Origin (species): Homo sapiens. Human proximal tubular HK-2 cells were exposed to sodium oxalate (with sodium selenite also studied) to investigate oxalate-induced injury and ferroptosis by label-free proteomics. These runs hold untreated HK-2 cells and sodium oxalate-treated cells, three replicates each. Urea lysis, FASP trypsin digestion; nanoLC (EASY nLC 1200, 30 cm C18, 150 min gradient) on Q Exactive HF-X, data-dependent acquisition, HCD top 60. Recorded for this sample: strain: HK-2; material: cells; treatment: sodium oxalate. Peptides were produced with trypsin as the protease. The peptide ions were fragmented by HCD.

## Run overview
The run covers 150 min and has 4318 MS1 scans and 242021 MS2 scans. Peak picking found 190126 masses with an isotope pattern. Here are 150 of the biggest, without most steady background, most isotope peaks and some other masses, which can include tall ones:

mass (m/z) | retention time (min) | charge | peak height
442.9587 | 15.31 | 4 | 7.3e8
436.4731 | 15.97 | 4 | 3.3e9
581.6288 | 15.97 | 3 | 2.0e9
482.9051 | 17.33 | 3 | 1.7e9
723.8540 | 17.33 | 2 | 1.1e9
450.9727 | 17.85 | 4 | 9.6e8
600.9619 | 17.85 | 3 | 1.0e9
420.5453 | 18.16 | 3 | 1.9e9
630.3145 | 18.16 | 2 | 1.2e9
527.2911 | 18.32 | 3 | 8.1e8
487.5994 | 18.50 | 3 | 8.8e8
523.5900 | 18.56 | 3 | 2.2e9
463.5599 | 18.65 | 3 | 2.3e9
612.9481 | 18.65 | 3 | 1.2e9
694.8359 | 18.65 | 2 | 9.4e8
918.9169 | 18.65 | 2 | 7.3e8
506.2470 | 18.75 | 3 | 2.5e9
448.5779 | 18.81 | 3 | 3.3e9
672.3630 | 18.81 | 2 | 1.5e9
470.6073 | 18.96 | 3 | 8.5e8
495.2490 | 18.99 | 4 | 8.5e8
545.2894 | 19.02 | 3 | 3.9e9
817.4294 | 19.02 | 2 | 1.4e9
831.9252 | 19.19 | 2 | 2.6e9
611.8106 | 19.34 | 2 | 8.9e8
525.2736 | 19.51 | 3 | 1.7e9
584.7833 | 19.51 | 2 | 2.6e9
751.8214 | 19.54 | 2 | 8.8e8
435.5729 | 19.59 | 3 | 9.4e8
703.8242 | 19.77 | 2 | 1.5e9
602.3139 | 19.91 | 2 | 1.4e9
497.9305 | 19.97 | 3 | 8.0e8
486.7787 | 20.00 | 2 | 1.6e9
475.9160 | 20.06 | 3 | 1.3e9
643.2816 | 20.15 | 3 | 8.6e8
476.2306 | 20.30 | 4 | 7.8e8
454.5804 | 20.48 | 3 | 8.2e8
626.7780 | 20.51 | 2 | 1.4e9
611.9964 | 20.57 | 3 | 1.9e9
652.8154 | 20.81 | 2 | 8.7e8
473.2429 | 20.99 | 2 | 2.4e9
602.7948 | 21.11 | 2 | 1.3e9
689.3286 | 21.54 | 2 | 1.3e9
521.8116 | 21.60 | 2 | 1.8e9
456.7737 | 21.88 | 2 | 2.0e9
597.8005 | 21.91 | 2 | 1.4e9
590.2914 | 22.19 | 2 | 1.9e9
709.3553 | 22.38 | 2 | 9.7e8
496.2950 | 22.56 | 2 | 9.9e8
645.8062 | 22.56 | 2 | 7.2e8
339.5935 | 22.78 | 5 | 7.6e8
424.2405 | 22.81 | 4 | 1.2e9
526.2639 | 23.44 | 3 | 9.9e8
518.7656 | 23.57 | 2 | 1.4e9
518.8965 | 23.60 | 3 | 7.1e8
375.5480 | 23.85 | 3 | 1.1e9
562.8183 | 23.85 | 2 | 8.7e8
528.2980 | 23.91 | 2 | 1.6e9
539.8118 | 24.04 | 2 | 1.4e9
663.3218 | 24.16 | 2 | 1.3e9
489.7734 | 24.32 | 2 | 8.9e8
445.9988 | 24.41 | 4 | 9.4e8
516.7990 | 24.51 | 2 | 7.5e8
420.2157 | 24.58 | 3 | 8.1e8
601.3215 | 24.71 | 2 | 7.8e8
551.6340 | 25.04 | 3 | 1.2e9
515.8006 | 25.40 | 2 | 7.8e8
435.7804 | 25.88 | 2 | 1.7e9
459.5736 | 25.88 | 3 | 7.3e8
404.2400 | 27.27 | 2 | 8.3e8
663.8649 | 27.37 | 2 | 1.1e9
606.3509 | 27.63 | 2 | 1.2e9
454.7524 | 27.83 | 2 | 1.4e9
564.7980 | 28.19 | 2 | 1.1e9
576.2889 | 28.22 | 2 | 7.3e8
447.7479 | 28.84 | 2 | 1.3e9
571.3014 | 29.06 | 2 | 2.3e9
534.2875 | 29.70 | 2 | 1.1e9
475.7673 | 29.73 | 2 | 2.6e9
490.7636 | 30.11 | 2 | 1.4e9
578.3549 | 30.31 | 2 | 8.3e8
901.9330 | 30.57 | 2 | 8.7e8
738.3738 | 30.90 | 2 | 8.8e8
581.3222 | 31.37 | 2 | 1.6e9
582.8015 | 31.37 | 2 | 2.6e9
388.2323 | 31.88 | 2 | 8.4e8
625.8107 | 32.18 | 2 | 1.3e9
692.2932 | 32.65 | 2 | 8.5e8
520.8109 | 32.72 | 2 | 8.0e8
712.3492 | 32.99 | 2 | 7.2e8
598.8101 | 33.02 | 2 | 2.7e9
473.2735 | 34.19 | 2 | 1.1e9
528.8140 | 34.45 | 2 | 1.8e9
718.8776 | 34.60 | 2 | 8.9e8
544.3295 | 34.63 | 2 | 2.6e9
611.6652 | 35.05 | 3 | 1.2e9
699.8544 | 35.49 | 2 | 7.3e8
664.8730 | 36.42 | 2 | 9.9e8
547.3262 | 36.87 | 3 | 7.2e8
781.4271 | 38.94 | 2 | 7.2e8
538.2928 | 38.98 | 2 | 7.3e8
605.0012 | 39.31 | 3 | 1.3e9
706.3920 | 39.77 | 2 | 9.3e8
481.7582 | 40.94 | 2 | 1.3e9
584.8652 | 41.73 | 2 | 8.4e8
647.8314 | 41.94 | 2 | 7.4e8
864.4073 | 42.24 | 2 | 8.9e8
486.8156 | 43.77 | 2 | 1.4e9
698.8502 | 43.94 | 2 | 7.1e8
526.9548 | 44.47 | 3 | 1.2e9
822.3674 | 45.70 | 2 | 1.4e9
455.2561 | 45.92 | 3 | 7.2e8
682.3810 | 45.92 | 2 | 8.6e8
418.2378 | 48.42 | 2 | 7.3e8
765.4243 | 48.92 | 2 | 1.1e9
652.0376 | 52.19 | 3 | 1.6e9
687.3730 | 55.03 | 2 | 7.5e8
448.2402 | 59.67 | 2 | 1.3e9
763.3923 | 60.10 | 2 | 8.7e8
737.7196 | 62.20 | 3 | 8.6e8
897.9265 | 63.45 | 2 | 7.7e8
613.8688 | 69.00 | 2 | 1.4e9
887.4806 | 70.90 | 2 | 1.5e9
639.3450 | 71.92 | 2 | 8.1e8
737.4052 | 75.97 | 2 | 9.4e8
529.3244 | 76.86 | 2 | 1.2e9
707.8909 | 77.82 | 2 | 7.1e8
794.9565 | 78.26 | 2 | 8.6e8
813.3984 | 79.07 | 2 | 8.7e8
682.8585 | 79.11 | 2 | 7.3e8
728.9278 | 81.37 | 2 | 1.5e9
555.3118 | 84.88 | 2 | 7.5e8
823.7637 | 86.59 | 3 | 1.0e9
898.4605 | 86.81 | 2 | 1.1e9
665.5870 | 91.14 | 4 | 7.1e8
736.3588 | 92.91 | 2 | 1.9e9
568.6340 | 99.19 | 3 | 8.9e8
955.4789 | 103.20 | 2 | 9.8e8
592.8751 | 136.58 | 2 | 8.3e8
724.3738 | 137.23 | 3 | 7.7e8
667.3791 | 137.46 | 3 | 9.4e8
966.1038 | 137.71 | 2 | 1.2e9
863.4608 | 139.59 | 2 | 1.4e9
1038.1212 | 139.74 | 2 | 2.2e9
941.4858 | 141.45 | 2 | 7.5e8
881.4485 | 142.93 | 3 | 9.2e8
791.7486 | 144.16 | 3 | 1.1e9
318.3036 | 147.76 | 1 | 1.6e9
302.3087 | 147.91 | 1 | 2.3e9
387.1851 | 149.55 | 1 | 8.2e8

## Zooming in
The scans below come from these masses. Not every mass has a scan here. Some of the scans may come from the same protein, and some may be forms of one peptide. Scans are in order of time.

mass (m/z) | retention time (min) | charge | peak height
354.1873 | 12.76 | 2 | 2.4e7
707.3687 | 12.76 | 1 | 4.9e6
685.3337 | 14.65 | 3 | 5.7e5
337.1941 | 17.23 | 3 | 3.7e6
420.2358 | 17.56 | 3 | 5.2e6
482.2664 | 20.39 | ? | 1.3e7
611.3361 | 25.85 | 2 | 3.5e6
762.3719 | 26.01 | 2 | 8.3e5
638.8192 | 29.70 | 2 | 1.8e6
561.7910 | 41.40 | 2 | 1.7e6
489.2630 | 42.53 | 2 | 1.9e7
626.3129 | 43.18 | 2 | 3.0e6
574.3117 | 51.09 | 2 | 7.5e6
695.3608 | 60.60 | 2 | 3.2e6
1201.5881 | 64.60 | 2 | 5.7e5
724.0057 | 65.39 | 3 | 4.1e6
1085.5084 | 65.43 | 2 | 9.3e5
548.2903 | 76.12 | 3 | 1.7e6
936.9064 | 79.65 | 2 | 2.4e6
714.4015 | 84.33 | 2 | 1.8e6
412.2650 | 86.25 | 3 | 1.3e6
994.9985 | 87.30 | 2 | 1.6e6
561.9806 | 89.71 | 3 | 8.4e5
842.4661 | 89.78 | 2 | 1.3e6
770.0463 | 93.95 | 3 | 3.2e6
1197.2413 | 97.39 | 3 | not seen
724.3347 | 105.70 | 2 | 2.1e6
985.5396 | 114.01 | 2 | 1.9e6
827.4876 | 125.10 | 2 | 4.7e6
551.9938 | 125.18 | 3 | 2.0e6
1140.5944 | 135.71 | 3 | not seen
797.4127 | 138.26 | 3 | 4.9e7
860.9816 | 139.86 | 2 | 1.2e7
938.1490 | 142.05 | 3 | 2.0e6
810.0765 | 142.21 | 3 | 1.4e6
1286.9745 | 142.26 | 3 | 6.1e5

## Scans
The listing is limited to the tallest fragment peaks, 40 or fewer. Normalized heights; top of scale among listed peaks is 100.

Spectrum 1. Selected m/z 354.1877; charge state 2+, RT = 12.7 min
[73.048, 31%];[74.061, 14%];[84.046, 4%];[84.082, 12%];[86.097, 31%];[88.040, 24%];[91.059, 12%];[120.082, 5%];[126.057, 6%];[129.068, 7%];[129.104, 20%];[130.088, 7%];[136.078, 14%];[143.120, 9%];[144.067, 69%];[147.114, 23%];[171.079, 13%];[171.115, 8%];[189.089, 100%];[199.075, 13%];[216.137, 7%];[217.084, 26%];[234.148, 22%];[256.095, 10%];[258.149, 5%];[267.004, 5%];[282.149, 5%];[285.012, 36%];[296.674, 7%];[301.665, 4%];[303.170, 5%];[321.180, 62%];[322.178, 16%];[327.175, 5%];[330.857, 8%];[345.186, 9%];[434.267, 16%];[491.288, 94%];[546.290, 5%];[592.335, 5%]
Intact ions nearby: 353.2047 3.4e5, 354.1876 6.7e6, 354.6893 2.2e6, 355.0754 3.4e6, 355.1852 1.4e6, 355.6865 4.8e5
Call: DTGISSK (prob. 99%)
Explained peaks:
m/z 147.114: y1 +K
m/z 234.148: y2 +S
m/z 321.180: y3 +S
m/z 434.267: y4 +I
m/z 491.288: y5 +G
m/z 592.335: y6 +T
m/z 296.674: y6++
m/z 217.084: b2 +DT
m/z 129.104: y1-H2O
m/z 130.088: y1-NH3
m/z 216.137: y2-H2O
m/z 303.170: y3-H2O
m/z 199.075: b2-H2O
m/z 256.095: b3-H2O
m/z 88.040: a1
m/z 189.089: a2
m/z 345.186: precursor-H2O++
m/z 143.120: internal GI-CO
m/z 171.115: internal GI
m/z 258.149: internal GIS
m/z 74.061: Imm-T
m/z 84.082: Imm-K-NH3
m/z 86.097: Imm-L/I

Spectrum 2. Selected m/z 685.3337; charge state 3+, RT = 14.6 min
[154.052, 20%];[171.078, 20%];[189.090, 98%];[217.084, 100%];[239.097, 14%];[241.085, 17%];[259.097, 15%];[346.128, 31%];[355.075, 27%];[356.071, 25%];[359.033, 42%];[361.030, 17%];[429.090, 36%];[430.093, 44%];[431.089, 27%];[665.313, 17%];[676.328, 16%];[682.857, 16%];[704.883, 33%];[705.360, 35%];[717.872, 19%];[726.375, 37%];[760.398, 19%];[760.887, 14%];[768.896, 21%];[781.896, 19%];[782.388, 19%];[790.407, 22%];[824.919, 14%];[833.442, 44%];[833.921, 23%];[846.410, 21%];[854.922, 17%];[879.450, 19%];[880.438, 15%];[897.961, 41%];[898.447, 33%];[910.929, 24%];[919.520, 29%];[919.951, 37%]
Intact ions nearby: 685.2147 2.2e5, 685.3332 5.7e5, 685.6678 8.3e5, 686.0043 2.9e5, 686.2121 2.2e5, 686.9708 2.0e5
Call: SEEEQSSSSVK(carb)KDETNVK (prob. 30%); alternatively SEEEQSSSSVKKDETNVK(carb) (prob. 10%); alternatively anything else (prob. 60%)
Explained peaks (top candidate):
m/z 833.442: y7
m/z 682.857: y12++
m/z 726.375: y13++ +S
m/z 790.407: y14++ +Q
m/z 854.922: y15++ +E
m/z 217.084: b2 +SE
m/z 346.128: b3 +E
m/z 717.872: y13-NH3++
m/z 781.896: y14-NH3++
m/z 846.410: y15-NH3++
m/z 910.929: y16-NH3++
m/z 189.090: a2

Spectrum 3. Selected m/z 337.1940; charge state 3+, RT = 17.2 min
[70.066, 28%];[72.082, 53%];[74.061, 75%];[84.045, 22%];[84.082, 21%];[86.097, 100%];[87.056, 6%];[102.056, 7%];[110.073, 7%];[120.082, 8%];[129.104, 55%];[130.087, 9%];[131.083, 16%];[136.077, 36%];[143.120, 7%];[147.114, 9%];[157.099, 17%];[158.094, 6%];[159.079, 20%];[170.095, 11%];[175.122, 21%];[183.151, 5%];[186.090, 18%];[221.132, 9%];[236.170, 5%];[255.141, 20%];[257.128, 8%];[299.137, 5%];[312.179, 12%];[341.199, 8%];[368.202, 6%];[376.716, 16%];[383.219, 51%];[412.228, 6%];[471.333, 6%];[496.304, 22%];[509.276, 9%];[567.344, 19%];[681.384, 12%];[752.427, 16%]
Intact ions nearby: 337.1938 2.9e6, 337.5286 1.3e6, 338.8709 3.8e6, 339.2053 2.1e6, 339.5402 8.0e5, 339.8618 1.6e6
Call: TGVANALAHR (prob. 99%)
Explained peaks:
m/z 175.122: y1 +R
m/z 312.179: y2 +H
m/z 383.219: y3 +A
m/z 496.304: y4 +L
m/z 567.344: y5 +A
m/z 681.384: y6 +N
m/z 341.199: y6++
m/z 752.427: y7 +A
m/z 376.716: y7++
m/z 159.079: b2 +TG
m/z 158.094: y1-NH3
m/z 368.202: y7-NH3++
m/z 74.061: a1
m/z 131.083: a2
m/z 129.104: internal GV-CO
m/z 157.099: internal GV
m/z 186.090: internal AN
m/z 257.128: internal ANA
m/z 72.082: Imm-V
m/z 86.097: Imm-L/I
m/z 87.056: Imm-N
m/z 110.073: Imm-H

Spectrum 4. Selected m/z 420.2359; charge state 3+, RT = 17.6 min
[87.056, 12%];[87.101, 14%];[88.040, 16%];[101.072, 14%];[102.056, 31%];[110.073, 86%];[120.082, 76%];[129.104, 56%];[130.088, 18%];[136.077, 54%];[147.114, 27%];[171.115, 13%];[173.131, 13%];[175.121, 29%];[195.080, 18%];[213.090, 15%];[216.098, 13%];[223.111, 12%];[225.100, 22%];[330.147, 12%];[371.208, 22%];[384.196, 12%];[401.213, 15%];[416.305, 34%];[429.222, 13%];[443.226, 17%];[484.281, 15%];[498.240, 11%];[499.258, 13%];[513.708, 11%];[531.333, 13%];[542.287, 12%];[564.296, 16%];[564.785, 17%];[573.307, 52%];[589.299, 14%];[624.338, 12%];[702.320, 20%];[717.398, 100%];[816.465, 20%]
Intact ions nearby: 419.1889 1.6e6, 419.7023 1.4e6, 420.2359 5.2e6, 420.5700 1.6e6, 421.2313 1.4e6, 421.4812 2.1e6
Call: IGGTNVGEDIRK (prob. 99%)
Explained peaks:
m/z 147.114: y1 +K
m/z 416.305: y3 +IR
m/z 531.333: y4 +D
m/z 717.398: y6 +GE
m/z 816.465: y7 +V
m/z 573.307: y11++
m/z 171.115: b2 +IG
m/z 443.226: b5 +GTN
m/z 129.104: y1-H2O
m/z 130.088: y1-NH3
m/z 564.296: y11-H2O++
m/z 564.785: y11-NH3++
m/z 330.147: internal GGTN
m/z 87.056: Imm-N
m/z 88.040: Imm-D
m/z 102.056: Imm-E

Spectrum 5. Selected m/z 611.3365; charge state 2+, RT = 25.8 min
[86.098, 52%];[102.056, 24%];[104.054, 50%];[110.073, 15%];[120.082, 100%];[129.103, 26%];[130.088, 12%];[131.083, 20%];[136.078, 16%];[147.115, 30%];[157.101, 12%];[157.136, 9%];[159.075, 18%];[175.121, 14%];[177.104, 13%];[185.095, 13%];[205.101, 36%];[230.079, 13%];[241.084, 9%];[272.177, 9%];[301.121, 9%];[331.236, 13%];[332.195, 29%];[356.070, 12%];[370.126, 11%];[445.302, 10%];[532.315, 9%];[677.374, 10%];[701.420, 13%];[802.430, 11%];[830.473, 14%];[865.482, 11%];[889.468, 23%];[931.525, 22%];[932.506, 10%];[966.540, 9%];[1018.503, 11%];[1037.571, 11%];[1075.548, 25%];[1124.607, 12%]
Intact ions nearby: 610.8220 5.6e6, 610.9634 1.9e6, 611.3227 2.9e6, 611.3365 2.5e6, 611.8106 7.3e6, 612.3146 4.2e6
Call: PSATGYLGSVAAK (prob. 99%)
Explained peaks:
m/z 147.115: y1 +K
m/z 532.315: y6
m/z 865.482: y9 +GYL
m/z 966.540: y10 +T
m/z 1037.571: y11 +A
m/z 1124.607: y12 +S
m/z 185.095: b2 +PS
m/z 1075.548: b12
m/z 129.103: y1-H2O
m/z 130.088: y1-NH3
m/z 157.101: a2
m/z 86.098: Imm-L/I
m/z 136.078: Imm-Y

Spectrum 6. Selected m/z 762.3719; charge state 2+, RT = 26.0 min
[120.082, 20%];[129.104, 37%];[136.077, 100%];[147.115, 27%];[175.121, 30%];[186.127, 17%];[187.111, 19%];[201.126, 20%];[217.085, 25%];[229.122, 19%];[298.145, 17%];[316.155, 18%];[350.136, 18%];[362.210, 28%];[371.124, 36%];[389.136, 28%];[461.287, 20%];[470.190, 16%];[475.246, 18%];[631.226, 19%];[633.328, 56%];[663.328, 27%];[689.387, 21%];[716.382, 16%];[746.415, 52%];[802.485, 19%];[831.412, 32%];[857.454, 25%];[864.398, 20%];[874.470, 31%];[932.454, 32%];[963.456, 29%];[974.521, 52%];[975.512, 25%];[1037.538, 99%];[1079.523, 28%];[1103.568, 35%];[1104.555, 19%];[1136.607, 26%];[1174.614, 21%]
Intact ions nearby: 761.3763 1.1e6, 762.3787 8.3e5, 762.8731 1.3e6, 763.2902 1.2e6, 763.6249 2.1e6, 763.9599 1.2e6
Call: EGYAEGDLTLYHR (prob. 85%); alternatively anything else (prob. 15%)
Explained peaks:
m/z 175.121: y1 +R
m/z 475.246: y3 +YH
m/z 689.387: y5 +TL
m/z 974.521: y8 +GDL
m/z 1103.568: y9 +E
m/z 1174.614: y10 +A
m/z 350.136: b3 +EGY
m/z 136.077: Imm-Y

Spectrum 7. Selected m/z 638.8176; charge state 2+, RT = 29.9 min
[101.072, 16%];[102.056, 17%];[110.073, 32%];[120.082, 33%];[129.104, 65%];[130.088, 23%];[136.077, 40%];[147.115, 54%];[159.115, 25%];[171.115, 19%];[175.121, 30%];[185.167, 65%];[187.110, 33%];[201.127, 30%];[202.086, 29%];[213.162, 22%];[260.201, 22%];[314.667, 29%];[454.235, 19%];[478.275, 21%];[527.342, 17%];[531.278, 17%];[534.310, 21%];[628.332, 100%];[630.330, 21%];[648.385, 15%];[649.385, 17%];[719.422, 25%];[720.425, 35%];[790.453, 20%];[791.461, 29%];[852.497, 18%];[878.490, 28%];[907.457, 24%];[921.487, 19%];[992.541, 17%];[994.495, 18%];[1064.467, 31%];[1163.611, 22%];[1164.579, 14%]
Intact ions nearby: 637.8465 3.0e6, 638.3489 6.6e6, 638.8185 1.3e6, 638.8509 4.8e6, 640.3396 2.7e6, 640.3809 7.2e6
Call: not identified

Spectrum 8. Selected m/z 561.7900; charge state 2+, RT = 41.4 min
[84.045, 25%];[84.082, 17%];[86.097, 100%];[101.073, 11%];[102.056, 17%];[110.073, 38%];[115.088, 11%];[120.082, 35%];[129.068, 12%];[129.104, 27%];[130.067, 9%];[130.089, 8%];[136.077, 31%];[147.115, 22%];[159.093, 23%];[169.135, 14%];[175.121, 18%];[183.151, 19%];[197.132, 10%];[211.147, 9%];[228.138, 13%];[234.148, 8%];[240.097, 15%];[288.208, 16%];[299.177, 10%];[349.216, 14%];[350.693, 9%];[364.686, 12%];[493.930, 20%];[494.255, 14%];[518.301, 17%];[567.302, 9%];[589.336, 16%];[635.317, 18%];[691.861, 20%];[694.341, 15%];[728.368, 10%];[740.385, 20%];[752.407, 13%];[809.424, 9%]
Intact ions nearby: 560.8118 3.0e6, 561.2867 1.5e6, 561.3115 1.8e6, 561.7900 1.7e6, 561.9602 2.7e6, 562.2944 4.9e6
Call: EQANLWFSK (prob. 50%); alternatively anything else (prob. 50%)
Explained peaks:
m/z 147.115: y1 +K
m/z 234.148: y2 +S
m/z 567.302: y4 +WF
m/z 129.104: y1-H2O
m/z 130.089: y1-NH3
m/z 240.097: b2-H2O
m/z 102.056: a1
m/z 84.045: Imm-E-H2O
m/z 84.082: Imm-K-NH3
m/z 86.097: Imm-L/I
m/z 120.082: Imm-F
m/z 159.093: Imm-W

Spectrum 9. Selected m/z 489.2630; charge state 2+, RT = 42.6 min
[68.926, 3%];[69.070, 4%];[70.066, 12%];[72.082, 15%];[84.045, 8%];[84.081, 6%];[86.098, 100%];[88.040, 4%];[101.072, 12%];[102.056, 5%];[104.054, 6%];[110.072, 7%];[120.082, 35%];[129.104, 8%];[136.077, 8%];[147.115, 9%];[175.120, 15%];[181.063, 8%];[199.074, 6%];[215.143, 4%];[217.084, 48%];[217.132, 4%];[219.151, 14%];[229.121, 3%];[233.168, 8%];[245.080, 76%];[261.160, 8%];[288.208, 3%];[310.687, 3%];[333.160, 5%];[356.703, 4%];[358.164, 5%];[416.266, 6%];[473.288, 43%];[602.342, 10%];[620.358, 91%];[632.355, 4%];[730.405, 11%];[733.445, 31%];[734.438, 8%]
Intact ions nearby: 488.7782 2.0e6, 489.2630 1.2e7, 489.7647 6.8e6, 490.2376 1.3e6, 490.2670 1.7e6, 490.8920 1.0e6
Call: DEIFGQLR (prob. 99%)
Explained peaks:
m/z 175.120: y1 +R
m/z 288.208: y2 +L
m/z 416.266: y3 +Q
m/z 473.288: y4 +G
m/z 620.358: y5 +F
m/z 310.687: y5++
m/z 733.445: y6 +I
m/z 245.080: b2 +DE
m/z 358.164: b3 +I
m/z 88.040: a1
m/z 217.084: a2
m/z 333.160: internal FGQ
m/z 84.045: Imm-E-H2O
m/z 86.098: Imm-L/I
m/z 101.072: Imm-Q
m/z 102.056: Imm-E
m/z 120.082: Imm-F

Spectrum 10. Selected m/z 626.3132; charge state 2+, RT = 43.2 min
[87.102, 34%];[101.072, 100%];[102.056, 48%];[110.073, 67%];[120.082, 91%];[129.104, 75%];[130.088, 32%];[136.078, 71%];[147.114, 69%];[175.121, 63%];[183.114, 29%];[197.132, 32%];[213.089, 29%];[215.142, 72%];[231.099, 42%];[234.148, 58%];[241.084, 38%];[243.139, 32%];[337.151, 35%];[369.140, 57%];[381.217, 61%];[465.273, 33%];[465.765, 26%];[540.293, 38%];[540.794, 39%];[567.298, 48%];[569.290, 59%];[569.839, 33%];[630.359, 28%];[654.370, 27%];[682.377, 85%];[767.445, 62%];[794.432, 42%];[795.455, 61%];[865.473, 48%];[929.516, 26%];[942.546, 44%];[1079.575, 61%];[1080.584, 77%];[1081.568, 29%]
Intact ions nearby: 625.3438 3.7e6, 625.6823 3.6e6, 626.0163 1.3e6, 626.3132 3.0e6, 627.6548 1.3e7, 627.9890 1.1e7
Call: EEQANLWFSK (prob. 99%)
Explained peaks:
m/z 147.114: y1 +K
m/z 234.148: y2 +S
m/z 381.217: y3 +F
m/z 567.298: y4 +W
m/z 794.432: y6 +NL
m/z 865.473: y7 +A
m/z 129.104: y1-H2O
m/z 130.088: y1-NH3
m/z 241.084: b2-H2O
m/z 369.140: b3-H2O
m/z 102.056: a1
m/z 231.099: a2
m/z 101.072: Imm-Q
m/z 120.082: Imm-F

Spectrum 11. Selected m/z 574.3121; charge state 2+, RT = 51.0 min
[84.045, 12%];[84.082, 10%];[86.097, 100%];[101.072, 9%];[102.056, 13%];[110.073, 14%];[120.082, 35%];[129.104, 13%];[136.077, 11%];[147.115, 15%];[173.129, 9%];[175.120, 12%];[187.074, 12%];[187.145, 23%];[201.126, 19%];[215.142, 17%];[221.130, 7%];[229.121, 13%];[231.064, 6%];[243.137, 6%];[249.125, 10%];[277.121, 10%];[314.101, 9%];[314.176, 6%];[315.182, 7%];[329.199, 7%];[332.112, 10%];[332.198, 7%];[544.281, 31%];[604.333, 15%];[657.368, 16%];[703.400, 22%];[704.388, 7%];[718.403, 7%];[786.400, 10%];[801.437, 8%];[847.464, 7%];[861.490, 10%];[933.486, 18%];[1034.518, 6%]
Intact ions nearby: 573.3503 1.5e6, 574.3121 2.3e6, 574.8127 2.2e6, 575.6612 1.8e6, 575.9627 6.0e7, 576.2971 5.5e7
Call: ITFELPDNAK (prob. 65%); alternatively LTFELPDNAK (prob. 35%)
Explained peaks (top candidate):
m/z 147.115: y1 +K
m/z 332.198: y3 +NA
m/z 544.281: y5 +PD
m/z 657.368: y6 +L
m/z 786.400: y7 +E
m/z 933.486: y8 +F
m/z 1034.518: y9 +T
m/z 215.142: b2 +IT
m/z 604.333: b5 +FEL
m/z 129.104: y1-H2O
m/z 201.126: y2-NH3
m/z 187.145: a2
m/z 221.130: internal TF-CO
m/z 243.137: internal EL
m/z 249.125: internal TF
m/z 277.121: internal FE
m/z 84.045: Imm-E-H2O
m/z 84.082: Imm-K-NH3
m/z 86.097: Imm-L/I
m/z 102.056: Imm-E
m/z 120.082: Imm-F

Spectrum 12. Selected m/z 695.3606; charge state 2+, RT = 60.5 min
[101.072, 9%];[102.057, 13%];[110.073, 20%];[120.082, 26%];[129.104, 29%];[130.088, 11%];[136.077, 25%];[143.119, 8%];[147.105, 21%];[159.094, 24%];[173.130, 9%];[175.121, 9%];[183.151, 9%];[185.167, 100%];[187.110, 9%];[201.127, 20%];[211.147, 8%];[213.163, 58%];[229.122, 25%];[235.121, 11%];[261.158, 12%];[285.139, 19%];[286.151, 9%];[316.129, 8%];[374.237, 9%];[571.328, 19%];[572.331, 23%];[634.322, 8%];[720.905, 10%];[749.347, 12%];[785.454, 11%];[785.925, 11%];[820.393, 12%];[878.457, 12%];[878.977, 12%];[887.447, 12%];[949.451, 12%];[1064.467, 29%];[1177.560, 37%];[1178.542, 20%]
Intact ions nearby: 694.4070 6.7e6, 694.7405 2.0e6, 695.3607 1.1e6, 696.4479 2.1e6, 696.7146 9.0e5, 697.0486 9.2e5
Call: LVLDEADEMLNK (prob. 99%)
Explained peaks:
m/z 261.158: y2 +NK
m/z 374.237: y3 +L
m/z 634.322: y5 +EM
m/z 749.347: y6 +D
m/z 820.393: y7 +A
m/z 949.451: y8 +E
m/z 1064.467: y9 +D
m/z 1177.560: y10 +L
m/z 213.163: b2 +LV
m/z 129.104: y1-H2O
m/z 130.088: y1-NH3
m/z 185.167: a2
m/z 102.057: Imm-E

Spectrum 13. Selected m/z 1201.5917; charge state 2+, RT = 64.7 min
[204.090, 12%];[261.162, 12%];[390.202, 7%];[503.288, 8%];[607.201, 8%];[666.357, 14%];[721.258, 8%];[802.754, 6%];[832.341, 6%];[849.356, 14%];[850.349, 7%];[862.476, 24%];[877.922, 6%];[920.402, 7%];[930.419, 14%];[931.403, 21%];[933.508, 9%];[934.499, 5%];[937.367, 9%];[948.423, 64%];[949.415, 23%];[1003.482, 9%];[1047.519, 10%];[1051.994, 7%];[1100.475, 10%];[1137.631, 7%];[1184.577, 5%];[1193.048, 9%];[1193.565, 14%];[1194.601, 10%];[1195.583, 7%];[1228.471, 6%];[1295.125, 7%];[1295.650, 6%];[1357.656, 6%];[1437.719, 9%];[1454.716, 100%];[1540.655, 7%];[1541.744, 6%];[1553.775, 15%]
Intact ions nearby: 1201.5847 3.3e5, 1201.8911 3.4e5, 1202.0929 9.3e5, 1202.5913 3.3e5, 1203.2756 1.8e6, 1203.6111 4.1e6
Call: C(cam)TTDENKVPYFNAPVYLENK (prob. 99%)
Explained peaks:
m/z 261.162: y2 +NK
m/z 390.202: y3 +E
m/z 503.288: y4 +L
m/z 666.357: y5 +Y
m/z 862.476: y7 +PV
m/z 933.508: y8 +A
m/z 1194.601: y10 +FN
m/z 1357.656: y11 +Y
m/z 1454.716: y12 +P
m/z 1553.775: y13 +V
m/z 607.201: b5
m/z 721.258: b6 +N
m/z 849.356: b7 +K
m/z 948.423: b8 +V
m/z 1540.655: b13
m/z 1437.719: y12-NH3
m/z 930.419: b8-H2O
m/z 931.403: b8-NH3
m/z 1193.048: precursor-NH3++

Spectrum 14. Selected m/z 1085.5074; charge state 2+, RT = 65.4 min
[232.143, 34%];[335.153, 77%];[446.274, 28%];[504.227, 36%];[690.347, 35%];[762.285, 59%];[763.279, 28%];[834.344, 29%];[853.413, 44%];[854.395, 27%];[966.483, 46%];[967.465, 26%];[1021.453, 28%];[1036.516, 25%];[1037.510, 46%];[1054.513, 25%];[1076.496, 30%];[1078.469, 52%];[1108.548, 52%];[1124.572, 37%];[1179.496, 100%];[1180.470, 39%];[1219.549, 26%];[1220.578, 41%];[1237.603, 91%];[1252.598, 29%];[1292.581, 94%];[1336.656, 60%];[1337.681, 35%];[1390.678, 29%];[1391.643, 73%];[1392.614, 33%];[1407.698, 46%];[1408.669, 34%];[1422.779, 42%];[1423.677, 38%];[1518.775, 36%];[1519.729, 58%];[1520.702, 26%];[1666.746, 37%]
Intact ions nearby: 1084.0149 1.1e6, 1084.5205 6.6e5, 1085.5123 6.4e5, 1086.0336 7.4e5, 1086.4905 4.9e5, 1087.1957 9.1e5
Call: C(cam)TLEFQVITGGHYDVDC(cam)R (prob. 90%)
Explained peaks:
m/z 335.153: y2 +C(cam)R
m/z 1179.496: y10
m/z 1292.581: y11 +I
m/z 1391.643: y12 +V
m/z 1076.496: precursor-H2O++

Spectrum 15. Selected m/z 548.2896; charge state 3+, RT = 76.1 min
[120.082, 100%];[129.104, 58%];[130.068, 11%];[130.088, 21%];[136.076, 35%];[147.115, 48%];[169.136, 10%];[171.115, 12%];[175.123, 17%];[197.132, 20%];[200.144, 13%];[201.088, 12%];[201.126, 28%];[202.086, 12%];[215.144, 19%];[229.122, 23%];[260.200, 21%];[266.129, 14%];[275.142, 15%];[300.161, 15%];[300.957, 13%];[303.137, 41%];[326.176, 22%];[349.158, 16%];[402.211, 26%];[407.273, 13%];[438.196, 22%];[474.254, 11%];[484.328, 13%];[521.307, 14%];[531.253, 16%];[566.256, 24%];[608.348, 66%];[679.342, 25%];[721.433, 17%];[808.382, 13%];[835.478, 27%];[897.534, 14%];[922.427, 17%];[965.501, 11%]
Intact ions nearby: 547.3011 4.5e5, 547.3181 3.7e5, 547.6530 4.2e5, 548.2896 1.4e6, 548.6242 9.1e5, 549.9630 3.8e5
Call: NWHQLENLSNFIK (prob. 99%)
Explained peaks:
m/z 147.115: y1 +K
m/z 260.200: y2 +I
m/z 407.273: y3 +F
m/z 521.307: y4 +N
m/z 608.348: y5 +S
m/z 721.433: y6 +L
m/z 835.478: y7 +N
m/z 438.196: b3 +NWH
m/z 566.256: b4 +Q
m/z 679.342: b5 +L
m/z 808.382: b6 +E
m/z 922.427: b7 +N
m/z 129.104: y1-H2O
m/z 130.088: y1-NH3
m/z 474.254: y8-NH3++
m/z 201.126: internal LS
m/z 202.086: internal SN
m/z 266.129: internal HQ
m/z 349.158: internal SNF
m/z 120.082: Imm-F

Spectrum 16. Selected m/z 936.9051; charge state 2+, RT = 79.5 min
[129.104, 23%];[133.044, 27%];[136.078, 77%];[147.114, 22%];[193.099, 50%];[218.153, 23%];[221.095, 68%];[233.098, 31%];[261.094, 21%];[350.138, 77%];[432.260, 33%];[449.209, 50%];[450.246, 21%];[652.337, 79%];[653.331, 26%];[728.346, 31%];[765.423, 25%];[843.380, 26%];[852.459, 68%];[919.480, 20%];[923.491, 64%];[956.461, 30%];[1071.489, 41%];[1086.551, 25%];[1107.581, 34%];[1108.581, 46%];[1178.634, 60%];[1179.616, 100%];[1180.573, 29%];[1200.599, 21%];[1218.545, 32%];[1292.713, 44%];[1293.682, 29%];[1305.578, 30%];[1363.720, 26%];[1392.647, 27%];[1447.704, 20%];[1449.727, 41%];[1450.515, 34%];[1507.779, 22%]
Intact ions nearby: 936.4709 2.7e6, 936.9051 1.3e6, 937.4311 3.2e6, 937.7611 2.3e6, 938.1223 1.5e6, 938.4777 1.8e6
Call: EMYGSSFDLDYDFQR (prob. 99%)
Explained peaks:
m/z 450.246: y3 +FQR
m/z 728.346: y5 +YD
m/z 843.380: y6 +D
m/z 956.461: y7 +L
m/z 1071.489: y8 +D
m/z 1218.545: y9 +F
m/z 1305.578: y10 +S
m/z 1392.647: y11 +S
m/z 261.094: b2 +EM
m/z 233.098: a2
m/z 350.138: internal SFD
m/z 136.078: Imm-Y

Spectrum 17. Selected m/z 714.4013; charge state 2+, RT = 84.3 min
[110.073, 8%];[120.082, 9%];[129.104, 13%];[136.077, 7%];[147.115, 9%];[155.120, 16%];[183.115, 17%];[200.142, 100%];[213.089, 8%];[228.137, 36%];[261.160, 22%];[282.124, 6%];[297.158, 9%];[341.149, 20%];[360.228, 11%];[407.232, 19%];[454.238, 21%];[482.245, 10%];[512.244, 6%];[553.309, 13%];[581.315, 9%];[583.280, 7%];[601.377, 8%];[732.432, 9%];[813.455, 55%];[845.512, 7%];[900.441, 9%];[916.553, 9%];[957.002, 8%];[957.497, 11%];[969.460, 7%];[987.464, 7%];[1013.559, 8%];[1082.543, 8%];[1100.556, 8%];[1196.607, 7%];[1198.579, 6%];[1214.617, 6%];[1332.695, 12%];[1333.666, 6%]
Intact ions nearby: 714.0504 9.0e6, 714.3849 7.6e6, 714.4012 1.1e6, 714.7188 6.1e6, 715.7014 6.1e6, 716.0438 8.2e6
Call: DPEGLALGAVIASSK (prob. 90%)
Explained peaks:
m/z 147.115: y1 +K
m/z 732.432: y8
m/z 845.512: y9 +L
m/z 916.553: y10 +A
m/z 213.089: b2 +DP
m/z 512.244: b5 +EGL
m/z 583.280: b6 +A
m/z 129.104: y1-H2O

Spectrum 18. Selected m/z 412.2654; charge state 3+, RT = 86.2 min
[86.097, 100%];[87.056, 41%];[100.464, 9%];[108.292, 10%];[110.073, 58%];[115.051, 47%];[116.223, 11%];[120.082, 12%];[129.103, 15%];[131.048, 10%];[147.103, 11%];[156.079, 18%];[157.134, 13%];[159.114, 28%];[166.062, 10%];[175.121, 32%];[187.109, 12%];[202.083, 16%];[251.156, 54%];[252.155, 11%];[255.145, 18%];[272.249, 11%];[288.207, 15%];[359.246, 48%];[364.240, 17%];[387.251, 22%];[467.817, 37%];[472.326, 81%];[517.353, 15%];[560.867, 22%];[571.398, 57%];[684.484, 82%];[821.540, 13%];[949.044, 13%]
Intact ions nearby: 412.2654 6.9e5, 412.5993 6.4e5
Call: GGSVLHLVLALR (prob. 99%)
Explained peaks:
m/z 175.121: y1 +R
m/z 288.207: y2 +L
m/z 359.246: y3 +A
m/z 472.326: y4 +L
m/z 571.398: y5 +V
m/z 684.484: y6 +L
m/z 821.540: y7 +H
m/z 467.817: y8++ +L
m/z 517.353: y9++ +V
m/z 560.867: y10++ +S
m/z 115.051: b2 +GG
m/z 202.083: b3 +S
m/z 87.056: a2
m/z 159.114: internal SV-CO
m/z 187.109: internal SV
m/z 364.240: internal LHL
m/z 86.097: Imm-L/I
m/z 110.073: Imm-H

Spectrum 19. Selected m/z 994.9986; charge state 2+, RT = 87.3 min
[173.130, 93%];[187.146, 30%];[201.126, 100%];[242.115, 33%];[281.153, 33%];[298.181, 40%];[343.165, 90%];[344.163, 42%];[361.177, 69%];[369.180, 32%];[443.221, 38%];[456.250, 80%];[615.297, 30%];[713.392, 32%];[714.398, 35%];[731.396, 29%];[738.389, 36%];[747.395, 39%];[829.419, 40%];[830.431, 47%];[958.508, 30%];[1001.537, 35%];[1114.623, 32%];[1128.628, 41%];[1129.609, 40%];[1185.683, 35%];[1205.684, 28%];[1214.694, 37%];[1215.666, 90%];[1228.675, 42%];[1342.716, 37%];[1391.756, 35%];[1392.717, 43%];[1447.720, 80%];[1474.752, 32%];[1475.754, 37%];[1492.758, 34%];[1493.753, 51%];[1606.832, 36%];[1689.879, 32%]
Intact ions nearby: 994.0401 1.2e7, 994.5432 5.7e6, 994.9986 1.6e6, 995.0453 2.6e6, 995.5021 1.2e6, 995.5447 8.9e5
Call: SMQNWHQLENLSNFIK (prob. 60%); alternatively RGESLDNLDSPRSNSWR (prob. 5%); alternatively anything else (prob. 35%)
Explained peaks (top candidate):
m/z 1342.716: y11

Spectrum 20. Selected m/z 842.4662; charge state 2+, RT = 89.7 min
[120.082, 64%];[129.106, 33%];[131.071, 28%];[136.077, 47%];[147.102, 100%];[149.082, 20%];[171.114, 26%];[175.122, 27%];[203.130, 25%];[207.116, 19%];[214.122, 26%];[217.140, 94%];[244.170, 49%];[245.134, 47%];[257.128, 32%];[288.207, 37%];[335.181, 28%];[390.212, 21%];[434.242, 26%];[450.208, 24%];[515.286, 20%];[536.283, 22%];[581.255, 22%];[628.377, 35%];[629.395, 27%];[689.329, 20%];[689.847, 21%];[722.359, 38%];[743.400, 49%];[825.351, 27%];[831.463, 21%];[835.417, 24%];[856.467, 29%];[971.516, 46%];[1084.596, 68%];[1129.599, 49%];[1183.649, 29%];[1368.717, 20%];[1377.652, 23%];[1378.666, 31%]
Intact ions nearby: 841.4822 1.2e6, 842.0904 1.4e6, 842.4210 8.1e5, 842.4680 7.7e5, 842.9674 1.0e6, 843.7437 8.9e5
Call: MIAGQVLDIN(deam)LAAEPK (prob. 99%)
Explained peaks:
m/z 244.170: y2 +PK
m/z 515.286: y5 +AAE
m/z 628.377: y6 +L
m/z 743.400: y7 +N(deam)
m/z 856.467: y8 +I
m/z 971.516: y9 +D
m/z 1084.596: y10 +L
m/z 1183.649: y11 +V
m/z 1368.717: y13 +GQ
m/z 245.134: b2 +MI
m/z 217.140: a2
m/z 257.128: internal AGQ

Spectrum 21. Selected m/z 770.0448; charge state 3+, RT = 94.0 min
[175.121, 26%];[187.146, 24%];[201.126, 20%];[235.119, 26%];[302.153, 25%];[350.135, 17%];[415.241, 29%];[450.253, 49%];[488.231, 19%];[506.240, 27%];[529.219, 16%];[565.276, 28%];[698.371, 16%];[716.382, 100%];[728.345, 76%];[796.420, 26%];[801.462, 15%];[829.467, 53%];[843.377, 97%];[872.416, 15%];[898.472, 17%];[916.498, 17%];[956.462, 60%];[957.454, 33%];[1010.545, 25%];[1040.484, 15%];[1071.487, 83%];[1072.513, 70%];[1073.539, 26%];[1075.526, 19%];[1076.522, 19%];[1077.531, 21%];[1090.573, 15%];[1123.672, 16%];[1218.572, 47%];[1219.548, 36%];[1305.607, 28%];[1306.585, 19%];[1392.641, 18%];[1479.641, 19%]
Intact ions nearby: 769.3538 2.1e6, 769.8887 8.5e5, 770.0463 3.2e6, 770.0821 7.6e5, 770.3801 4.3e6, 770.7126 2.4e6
Call: HPSPSPLLSSSFDLDYDFQR (prob. 99%)
Explained peaks:
m/z 175.121: y1 +R
m/z 450.253: y3 +FQ
m/z 565.276: y4 +D
m/z 728.345: y5 +Y
m/z 843.377: y6 +D
m/z 956.462: y7 +L
m/z 1071.487: y8 +D
m/z 1218.572: y9 +F
m/z 1305.607: y10 +S
m/z 1392.641: y11 +S
m/z 1479.641: y12 +S
m/z 235.119: b2 +HP
m/z 506.240: b5 +SPS
m/z 302.153: b6++ +P
m/z 716.382: b7 +L
m/z 829.467: b8 +L
m/z 415.241: b8++
m/z 916.498: b9 +S
m/z 1090.573: b11 +SS
m/z 872.416: b16++
m/z 1077.531: y19-NH3++
m/z 488.231: b5-H2O
m/z 698.371: b7-H2O
m/z 898.472: b9-H2O
m/z 201.126: internal LS

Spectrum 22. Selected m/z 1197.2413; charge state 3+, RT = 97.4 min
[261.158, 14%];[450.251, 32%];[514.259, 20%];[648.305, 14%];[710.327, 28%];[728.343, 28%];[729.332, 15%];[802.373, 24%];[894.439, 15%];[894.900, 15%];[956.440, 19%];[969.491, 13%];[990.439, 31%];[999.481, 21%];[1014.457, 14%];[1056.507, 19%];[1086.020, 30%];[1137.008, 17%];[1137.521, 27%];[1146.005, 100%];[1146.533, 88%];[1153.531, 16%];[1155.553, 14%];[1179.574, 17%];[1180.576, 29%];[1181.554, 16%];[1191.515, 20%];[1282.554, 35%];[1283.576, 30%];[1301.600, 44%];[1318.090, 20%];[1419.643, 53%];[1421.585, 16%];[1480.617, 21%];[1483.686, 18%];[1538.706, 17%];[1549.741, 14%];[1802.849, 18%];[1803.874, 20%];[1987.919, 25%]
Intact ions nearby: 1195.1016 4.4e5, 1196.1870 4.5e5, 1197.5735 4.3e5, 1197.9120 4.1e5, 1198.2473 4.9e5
Compared with scan 21, the neutral mass is about 1281.59 Da heavier. Recurring here: scan 21's y3, y5 and y7.
Call: RSAAEMYGSVTEHPSPSPLLSSSFDLDYDFQR (prob. 90%)
Explained peaks:
m/z 450.251: y3 +FQR
m/z 728.343: y5 +YD
m/z 956.440: y7 +LD
m/z 1802.849: y15
m/z 1086.020: y19++
m/z 1153.531: b11
m/z 1282.554: b12 +E
m/z 1419.643: b13 +H
m/z 710.327: b13++
m/z 802.373: b15++ +PS
m/z 999.481: b19++

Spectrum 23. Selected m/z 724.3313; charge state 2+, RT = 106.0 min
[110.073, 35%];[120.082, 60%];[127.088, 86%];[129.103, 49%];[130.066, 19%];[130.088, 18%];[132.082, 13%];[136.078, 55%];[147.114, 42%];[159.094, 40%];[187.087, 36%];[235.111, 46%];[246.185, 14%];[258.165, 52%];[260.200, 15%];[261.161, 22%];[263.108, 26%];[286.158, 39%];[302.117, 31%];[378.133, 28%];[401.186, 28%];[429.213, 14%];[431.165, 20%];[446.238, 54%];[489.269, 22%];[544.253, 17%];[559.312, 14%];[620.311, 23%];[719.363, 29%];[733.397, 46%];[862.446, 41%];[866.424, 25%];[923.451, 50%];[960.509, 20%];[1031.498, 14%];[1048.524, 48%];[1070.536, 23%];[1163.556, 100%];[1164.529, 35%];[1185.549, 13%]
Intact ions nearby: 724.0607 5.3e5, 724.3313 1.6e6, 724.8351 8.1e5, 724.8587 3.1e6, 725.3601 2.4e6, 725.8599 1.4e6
Call: DFDFGFC(cam)IPSSR (prob. 99%)
Explained peaks:
m/z 446.238: y4
m/z 559.312: y5 +I
m/z 719.363: y6 +C(cam)
m/z 866.424: y7 +F
m/z 923.451: y8 +G
m/z 1070.536: y9 +F
m/z 1185.549: y10 +D
m/z 263.108: b2 +DF
m/z 378.133: b3 +D
m/z 429.213: y4-NH3
m/z 235.111: a2
m/z 120.082: Imm-F

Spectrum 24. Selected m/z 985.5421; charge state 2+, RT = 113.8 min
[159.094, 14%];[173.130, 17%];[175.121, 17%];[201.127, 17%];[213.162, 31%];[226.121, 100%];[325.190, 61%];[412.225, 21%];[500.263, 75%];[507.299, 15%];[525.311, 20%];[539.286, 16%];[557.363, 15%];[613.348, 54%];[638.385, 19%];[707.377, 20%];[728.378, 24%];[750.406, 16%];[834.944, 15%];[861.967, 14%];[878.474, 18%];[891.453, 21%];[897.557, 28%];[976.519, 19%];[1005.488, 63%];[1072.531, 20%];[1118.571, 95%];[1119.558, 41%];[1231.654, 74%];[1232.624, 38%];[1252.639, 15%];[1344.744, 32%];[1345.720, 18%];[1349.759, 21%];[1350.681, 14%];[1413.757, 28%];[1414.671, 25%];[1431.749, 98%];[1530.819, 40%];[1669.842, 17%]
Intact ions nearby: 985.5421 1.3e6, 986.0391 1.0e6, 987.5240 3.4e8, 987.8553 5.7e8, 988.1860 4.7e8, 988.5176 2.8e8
Call: DVPQVSLIINYDLPNNR (prob. 90%)
Explained peaks:
m/z 175.121: y1 +R
m/z 500.263: y4 +PNN
m/z 613.348: y5 +L
m/z 728.378: y6 +D
m/z 891.453: y7 +Y
m/z 1005.488: y8 +N
m/z 1118.571: y9 +I
m/z 1231.654: y10 +I
m/z 1344.744: y11 +L
m/z 1431.749: y12 +S
m/z 1530.819: y13 +V
m/z 878.474: y15++ +PQ
m/z 539.286: b5
m/z 1413.757: y12-H2O
m/z 707.377: y12-H2O++
m/z 976.519: precursor-H2O++
m/z 173.130: internal SL-CO
m/z 201.127: internal SL
m/z 226.121: internal PQ
m/z 325.190: internal VPQ
m/z 412.225: internal PQVS
m/z 525.311: internal PQVSL

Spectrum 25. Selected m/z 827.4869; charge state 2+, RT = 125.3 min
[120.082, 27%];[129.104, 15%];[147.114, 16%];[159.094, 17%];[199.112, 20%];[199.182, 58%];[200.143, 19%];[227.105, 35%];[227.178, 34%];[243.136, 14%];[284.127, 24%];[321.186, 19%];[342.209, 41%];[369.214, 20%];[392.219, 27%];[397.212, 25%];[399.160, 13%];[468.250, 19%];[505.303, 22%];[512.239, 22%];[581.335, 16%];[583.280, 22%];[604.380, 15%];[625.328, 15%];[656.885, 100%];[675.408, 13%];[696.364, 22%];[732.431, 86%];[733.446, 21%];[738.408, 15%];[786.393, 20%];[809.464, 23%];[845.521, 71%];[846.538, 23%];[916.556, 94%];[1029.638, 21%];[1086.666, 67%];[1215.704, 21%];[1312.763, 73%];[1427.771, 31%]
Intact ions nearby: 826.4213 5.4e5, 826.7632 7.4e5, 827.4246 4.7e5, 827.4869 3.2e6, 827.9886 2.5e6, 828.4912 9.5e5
Against scan 17, this peptide measures about 226.17 Da heavier. Recurring here: that scan's y1, y8, y9 and y10. Moved by the same mass: scan 17's b5 to 738.408 (b7 here), b6 to 809.464 (b8 here).
Call: ILDPEGLALGAVIASSK (prob. 99%)
Explained peaks:
m/z 147.114: y1 +K
m/z 321.186: y3 +SS
m/z 392.219: y4 +A
m/z 505.303: y5 +I
m/z 604.380: y6 +V
m/z 675.408: y7 +A
m/z 732.431: y8 +G
m/z 845.521: y9 +L
m/z 916.556: y10 +A
m/z 1029.638: y11 +L
m/z 1086.666: y12 +G
m/z 1215.704: y13 +E
m/z 1312.763: y14 +P
m/z 656.885: y14++
m/z 1427.771: y15 +D
m/z 227.178: b2 +IL
m/z 342.209: b3 +D
m/z 625.328: b6 +PEG
m/z 738.408: b7 +L
m/z 809.464: b8 +A
m/z 129.104: y1-H2O
m/z 199.182: a2
m/z 227.105: internal PE
m/z 284.127: internal PEG
m/z 397.212: internal PEGL
m/z 468.250: internal PEGLA
m/z 581.335: internal PEGLAL

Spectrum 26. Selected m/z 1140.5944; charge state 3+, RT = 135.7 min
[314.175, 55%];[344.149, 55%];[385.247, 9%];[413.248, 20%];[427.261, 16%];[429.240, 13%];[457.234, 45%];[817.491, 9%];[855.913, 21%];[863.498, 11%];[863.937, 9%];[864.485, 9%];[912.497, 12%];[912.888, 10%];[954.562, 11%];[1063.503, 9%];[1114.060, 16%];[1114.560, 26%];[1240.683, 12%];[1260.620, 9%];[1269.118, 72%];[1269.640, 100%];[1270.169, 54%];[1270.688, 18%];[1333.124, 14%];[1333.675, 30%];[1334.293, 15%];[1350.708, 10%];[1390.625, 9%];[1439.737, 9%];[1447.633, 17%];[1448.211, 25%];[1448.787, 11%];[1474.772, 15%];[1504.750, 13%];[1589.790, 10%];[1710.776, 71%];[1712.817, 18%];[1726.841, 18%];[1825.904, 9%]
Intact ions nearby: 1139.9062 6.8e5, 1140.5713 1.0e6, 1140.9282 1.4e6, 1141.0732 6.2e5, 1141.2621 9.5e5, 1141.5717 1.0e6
Call: VDVVLNDGAPNVGASWVHDAYSQAHLTLMALR (prob. 90%)
Explained peaks:
m/z 817.491: y7
m/z 954.562: y8 +H
m/z 1240.683: y11 +SQA
m/z 1474.772: y13 +AY
m/z 1589.790: y14 +D
m/z 1726.841: y15 +H
m/z 863.937: y15++
m/z 1825.904: y16 +V
m/z 1114.060: y20++
m/z 1269.118: y23++ +PNV
m/z 314.175: b3 +VDV
m/z 413.248: b4 +V
m/z 1260.620: y23-NH3++
m/z 1114.560: y20++ isotope

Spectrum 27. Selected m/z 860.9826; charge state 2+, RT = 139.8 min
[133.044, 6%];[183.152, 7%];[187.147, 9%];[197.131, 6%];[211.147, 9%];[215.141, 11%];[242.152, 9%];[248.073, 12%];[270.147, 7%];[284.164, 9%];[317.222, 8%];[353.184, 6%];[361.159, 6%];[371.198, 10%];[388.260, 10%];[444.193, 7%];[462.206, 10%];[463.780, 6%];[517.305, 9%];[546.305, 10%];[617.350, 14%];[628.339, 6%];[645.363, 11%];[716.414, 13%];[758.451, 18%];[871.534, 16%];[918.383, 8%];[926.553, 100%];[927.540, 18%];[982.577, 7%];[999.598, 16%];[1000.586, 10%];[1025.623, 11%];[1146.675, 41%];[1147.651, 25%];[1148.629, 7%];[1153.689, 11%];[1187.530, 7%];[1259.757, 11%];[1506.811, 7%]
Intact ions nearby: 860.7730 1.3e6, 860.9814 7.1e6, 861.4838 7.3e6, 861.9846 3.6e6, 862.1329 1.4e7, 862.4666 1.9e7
Call: ITSC(cam)IFQLLQEAGIK (prob. 99%)
Explained peaks:
m/z 317.222: y3 +GIK
m/z 388.260: y4 +A
m/z 517.305: y5 +E
m/z 645.363: y6 +Q
m/z 758.451: y7 +L
m/z 871.534: y8 +L
m/z 999.598: y9 +Q
m/z 1146.675: y10 +F
m/z 1259.757: y11 +I
m/z 1506.811: y13 +SC(cam)
m/z 215.141: b2 +IT
m/z 462.206: b4 +SC(cam)
m/z 628.339: y6-NH3
m/z 982.577: y9-NH3
m/z 197.131: b2-H2O
m/z 284.164: b3-H2O
m/z 444.193: b4-H2O
m/z 187.147: a2
m/z 242.152: internal AGI
m/z 353.184: internal LQE-H2O
m/z 361.159: internal SC(cam)I
m/z 371.198: internal LQE
m/z 133.044: Imm-C(cam)

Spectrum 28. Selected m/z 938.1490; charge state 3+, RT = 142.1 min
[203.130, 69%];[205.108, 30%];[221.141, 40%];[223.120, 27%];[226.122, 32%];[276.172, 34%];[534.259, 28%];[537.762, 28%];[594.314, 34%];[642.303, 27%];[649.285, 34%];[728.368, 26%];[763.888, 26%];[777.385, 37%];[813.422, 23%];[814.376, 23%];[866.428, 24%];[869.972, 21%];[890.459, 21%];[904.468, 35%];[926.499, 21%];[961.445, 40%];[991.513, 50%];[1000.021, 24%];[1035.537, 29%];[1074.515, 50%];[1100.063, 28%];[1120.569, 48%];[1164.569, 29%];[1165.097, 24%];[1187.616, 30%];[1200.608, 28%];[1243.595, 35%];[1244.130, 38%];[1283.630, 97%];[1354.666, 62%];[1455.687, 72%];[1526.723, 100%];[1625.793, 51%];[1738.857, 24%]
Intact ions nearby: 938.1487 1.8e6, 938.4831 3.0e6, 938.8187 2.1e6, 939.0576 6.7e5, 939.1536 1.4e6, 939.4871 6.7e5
Call: TPQSAEEAFLLVATAYETLKDEETR (prob. 99%)
Explained peaks:
m/z 276.172: y2 +TR
m/z 534.259: y4 +EE
m/z 649.285: y5 +D
m/z 777.385: y6 +K
m/z 890.459: y7 +L
m/z 991.513: y8 +T
m/z 1120.569: y9 +E
m/z 1283.630: y10 +Y
m/z 642.303: y10++
m/z 1354.666: y11 +A
m/z 1455.687: y12 +T
m/z 1526.723: y13 +A
m/z 1625.793: y14 +V
m/z 1738.857: y15 +L
m/z 926.499: y16++ +L
m/z 1000.021: y17++ +F
m/z 1035.537: y18++ +A
m/z 1100.063: y19++ +E
m/z 1164.569: y20++ +E
m/z 1243.595: y22++ +SA
m/z 961.445: b9
m/z 1074.515: b10 +L
m/z 1187.616: b11 +L
m/z 226.122: internal PQ

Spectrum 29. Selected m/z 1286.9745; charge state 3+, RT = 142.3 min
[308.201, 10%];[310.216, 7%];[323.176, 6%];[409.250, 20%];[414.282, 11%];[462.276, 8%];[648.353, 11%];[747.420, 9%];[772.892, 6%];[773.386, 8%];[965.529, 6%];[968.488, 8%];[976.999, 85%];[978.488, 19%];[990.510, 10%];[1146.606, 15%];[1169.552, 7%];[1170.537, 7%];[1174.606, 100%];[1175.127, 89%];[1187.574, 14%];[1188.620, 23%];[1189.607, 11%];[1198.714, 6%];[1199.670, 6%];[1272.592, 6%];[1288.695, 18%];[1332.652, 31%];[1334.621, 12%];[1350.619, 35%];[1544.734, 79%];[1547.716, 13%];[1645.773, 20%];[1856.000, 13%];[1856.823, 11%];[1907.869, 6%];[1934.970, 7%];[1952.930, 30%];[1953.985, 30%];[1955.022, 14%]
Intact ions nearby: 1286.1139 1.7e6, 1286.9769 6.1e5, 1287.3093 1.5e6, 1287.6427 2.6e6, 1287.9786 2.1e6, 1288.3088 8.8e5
Call: SN(deam)GLGPVMSGNTAYPVISC(cam)PPLTPDWGVQDVWSSLR (prob. 65%); alternatively SNGLGPVMSGN(deam)TAYPVISC(cam)PPLTPDWGVQDVWSSLR (prob. 10%); alternatively anything else (prob. 25%)
Explained peaks (top candidate):
m/z 462.276: y4
m/z 648.353: y5 +W
m/z 747.420: y6 +V
m/z 990.510: y8 +QD
m/z 1146.606: y10 +GV
m/z 1332.652: y11 +W
m/z 1544.734: y13 +PD
m/z 772.892: y13++
m/z 1645.773: y14 +T
m/z 976.999: y17++ +PPL
m/z 1350.619: b14
m/z 1934.970: y17-H2O
m/z 968.488: y17-NH3++
m/z 1169.552: b13-H2O
m/z 1170.537: b13-NH3
m/z 308.201: internal PPL
m/z 310.216: internal PVI
m/z 409.250: internal PPLT

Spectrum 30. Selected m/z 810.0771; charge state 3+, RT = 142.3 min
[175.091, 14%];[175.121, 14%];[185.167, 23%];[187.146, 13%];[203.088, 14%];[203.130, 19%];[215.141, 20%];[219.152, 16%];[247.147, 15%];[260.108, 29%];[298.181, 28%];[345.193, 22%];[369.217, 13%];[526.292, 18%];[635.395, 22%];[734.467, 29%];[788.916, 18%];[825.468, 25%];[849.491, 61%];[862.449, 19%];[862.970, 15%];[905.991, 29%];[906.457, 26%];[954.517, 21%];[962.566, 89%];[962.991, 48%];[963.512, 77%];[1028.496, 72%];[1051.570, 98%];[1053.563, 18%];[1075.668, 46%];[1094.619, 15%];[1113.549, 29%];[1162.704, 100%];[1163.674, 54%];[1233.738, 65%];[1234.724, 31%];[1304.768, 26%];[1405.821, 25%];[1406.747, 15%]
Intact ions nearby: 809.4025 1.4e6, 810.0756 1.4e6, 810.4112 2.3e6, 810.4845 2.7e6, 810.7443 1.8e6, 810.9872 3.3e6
Call: AMGIMNSFVNDIFERIAGEASR (prob. 90%)
Explained peaks:
m/z 175.121: y1 +R
m/z 788.916: y14++
m/z 862.449: y15++ +F
m/z 962.991: y17++ +NS
m/z 1028.496: y18++ +M
m/z 1113.549: y20++ +GI
m/z 203.088: b2 +AM
m/z 260.108: b3 +G
m/z 175.091: a2
Likely also present: LTTAASLLDVFVLTR [z=2] - b2 215.141, y5 635.395, y6 734.467, y7 849.491, y9 1075.668, y11 1233.738, y12 1304.768, y13 1405.821

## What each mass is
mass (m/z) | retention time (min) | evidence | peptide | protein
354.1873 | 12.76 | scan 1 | DTGISSK | H2BC5 (or a close relative)
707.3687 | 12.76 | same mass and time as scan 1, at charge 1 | DTGISSK | H2BC5 (or a close relative)
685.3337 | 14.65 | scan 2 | SEEEQSSSSVK(carb)KDETNVK (only a guess) | HNRNPC, if the peptide is right
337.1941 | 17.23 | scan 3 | TGVANALAHR | Hemoglobin fetal subunit beta (P02081) of Bos taurus (or a close relative), a contaminant
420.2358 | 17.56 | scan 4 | IGGTNVGEDIRK | EIF4A3
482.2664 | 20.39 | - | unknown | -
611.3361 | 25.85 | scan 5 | PSATGYLGSVAAK | WIZ
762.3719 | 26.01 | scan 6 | EGYAEGDLTLYHR | FTSJ3
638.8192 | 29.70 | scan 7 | unknown | -
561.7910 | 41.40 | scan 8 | EQANLWFSK (uncertain) | FTSJ3, if the peptide is right
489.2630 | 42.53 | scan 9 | DEIFGQLR | GAR1
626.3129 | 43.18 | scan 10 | EEQANLWFSK | FTSJ3
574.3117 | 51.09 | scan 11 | ITFELPDNAK (I or L uncertain) | TMED7 (or a close relative)
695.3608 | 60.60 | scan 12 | LVLDEADEMLNK | EIF4A3
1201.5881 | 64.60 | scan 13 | C(cam)TTDENKVPYFNAPVYLENK | GAR1
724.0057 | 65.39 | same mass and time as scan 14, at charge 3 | C(cam)TLEFQVITGGHYDVDC(cam)R | TMED7 (or a close relative)
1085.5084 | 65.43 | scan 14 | C(cam)TLEFQVITGGHYDVDC(cam)R | TMED7 (or a close relative)
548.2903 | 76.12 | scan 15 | NWHQLENLSNFIK | CNN2
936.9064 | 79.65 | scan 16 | EMYGSSFDLDYDFQR | a variant or close relative of HNRNPC
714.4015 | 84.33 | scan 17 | DPEGLALGAVIASSK | FTSJ3
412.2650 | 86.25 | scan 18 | GGSVLHLVLALR | NEDD8
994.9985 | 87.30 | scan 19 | SMQNWHQLENLSNFIK (uncertain) | CNN2, if the peptide is right
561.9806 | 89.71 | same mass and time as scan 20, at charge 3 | MIAGQVLDIN(deam)LAAEPK | HNRNPC
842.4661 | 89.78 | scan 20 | MIAGQVLDIN(deam)LAAEPK | HNRNPC
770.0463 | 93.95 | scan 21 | HPSPSPLLSSSFDLDYDFQR | HNRNPC
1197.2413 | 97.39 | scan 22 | RSAAEMYGSVTEHPSPSPLLSSSFDLDYDFQR | HNRNPC
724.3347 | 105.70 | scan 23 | DFDFGFC(cam)IPSSR | UNC119B
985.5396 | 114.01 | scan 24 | DVPQVSLIINYDLPNNR | EIF4A3
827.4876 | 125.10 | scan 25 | ILDPEGLALGAVIASSK | FTSJ3
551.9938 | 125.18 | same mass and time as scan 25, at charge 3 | ILDPEGLALGAVIASSK | FTSJ3
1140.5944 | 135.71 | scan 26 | VDVVLNDGAPNVGASWVHDAYSQAHLTLMALR | FTSJ3
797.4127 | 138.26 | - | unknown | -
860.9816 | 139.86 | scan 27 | ITSC(cam)IFQLLQEAGIK | PAICS
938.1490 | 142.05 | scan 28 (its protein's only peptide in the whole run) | TPQSAEEAFLLVATAYETLKDEETR | DNAJC25 (rests on one peptide)
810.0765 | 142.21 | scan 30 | AMGIMNSFVNDIFERIAGEASR | H2BC5 (or a close relative)
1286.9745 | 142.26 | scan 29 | SN(deam)GLGPVMSGNTAYPVISC(cam)PPLTPDWGVQDVWSSLR (uncertain) | PAICS, if the peptide is right

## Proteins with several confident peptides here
- Scans 1 and 30: 2 peptides of Histone H2B type 1-D (H2BC5, P58876). These scans cover residues 52-80 of its 126 residues. Each could also come from a close relative.
- Scans 4, 12 and 24: 3 peptides of Eukaryotic initiation factor 4A-III (EIF4A3, P38919). These scans cover residues 141-152, 184-195 and 342-358 of its 411 residues.
- Scans 6, 10, 17, 25 and 26: 5 peptides of pre-rRNA 2'-O-ribose RNA methyltransferase FTSJ3 (FTSJ3, Q8IY81). These scans cover residues 111-142, 239-251, 523-532 and 662-678 of its 847 residues. Scan 8 may belong here too.
- Scans 9 and 13: 2 peptides of H/ACA ribonucleoprotein complex subunit 1 (GAR1, Q9NY12). These scans cover residues 88-107 and 114-121 of its 217 residues.
- Scans 11 and 14: 2 peptides of Transmembrane emp24 domain-containing protein 7 (TMED7, Q9Y3B3). These scans cover residues 37-46 and 59-76 of its 224 residues. Each could also come from a close relative.
- Scans 16, 20, 21 and 22: 4 peptides of Heterogeneous nuclear ribonucleoproteins C1/C2 (HNRNPC, P07910) or of its close relatives. Scan 2 may belong here too.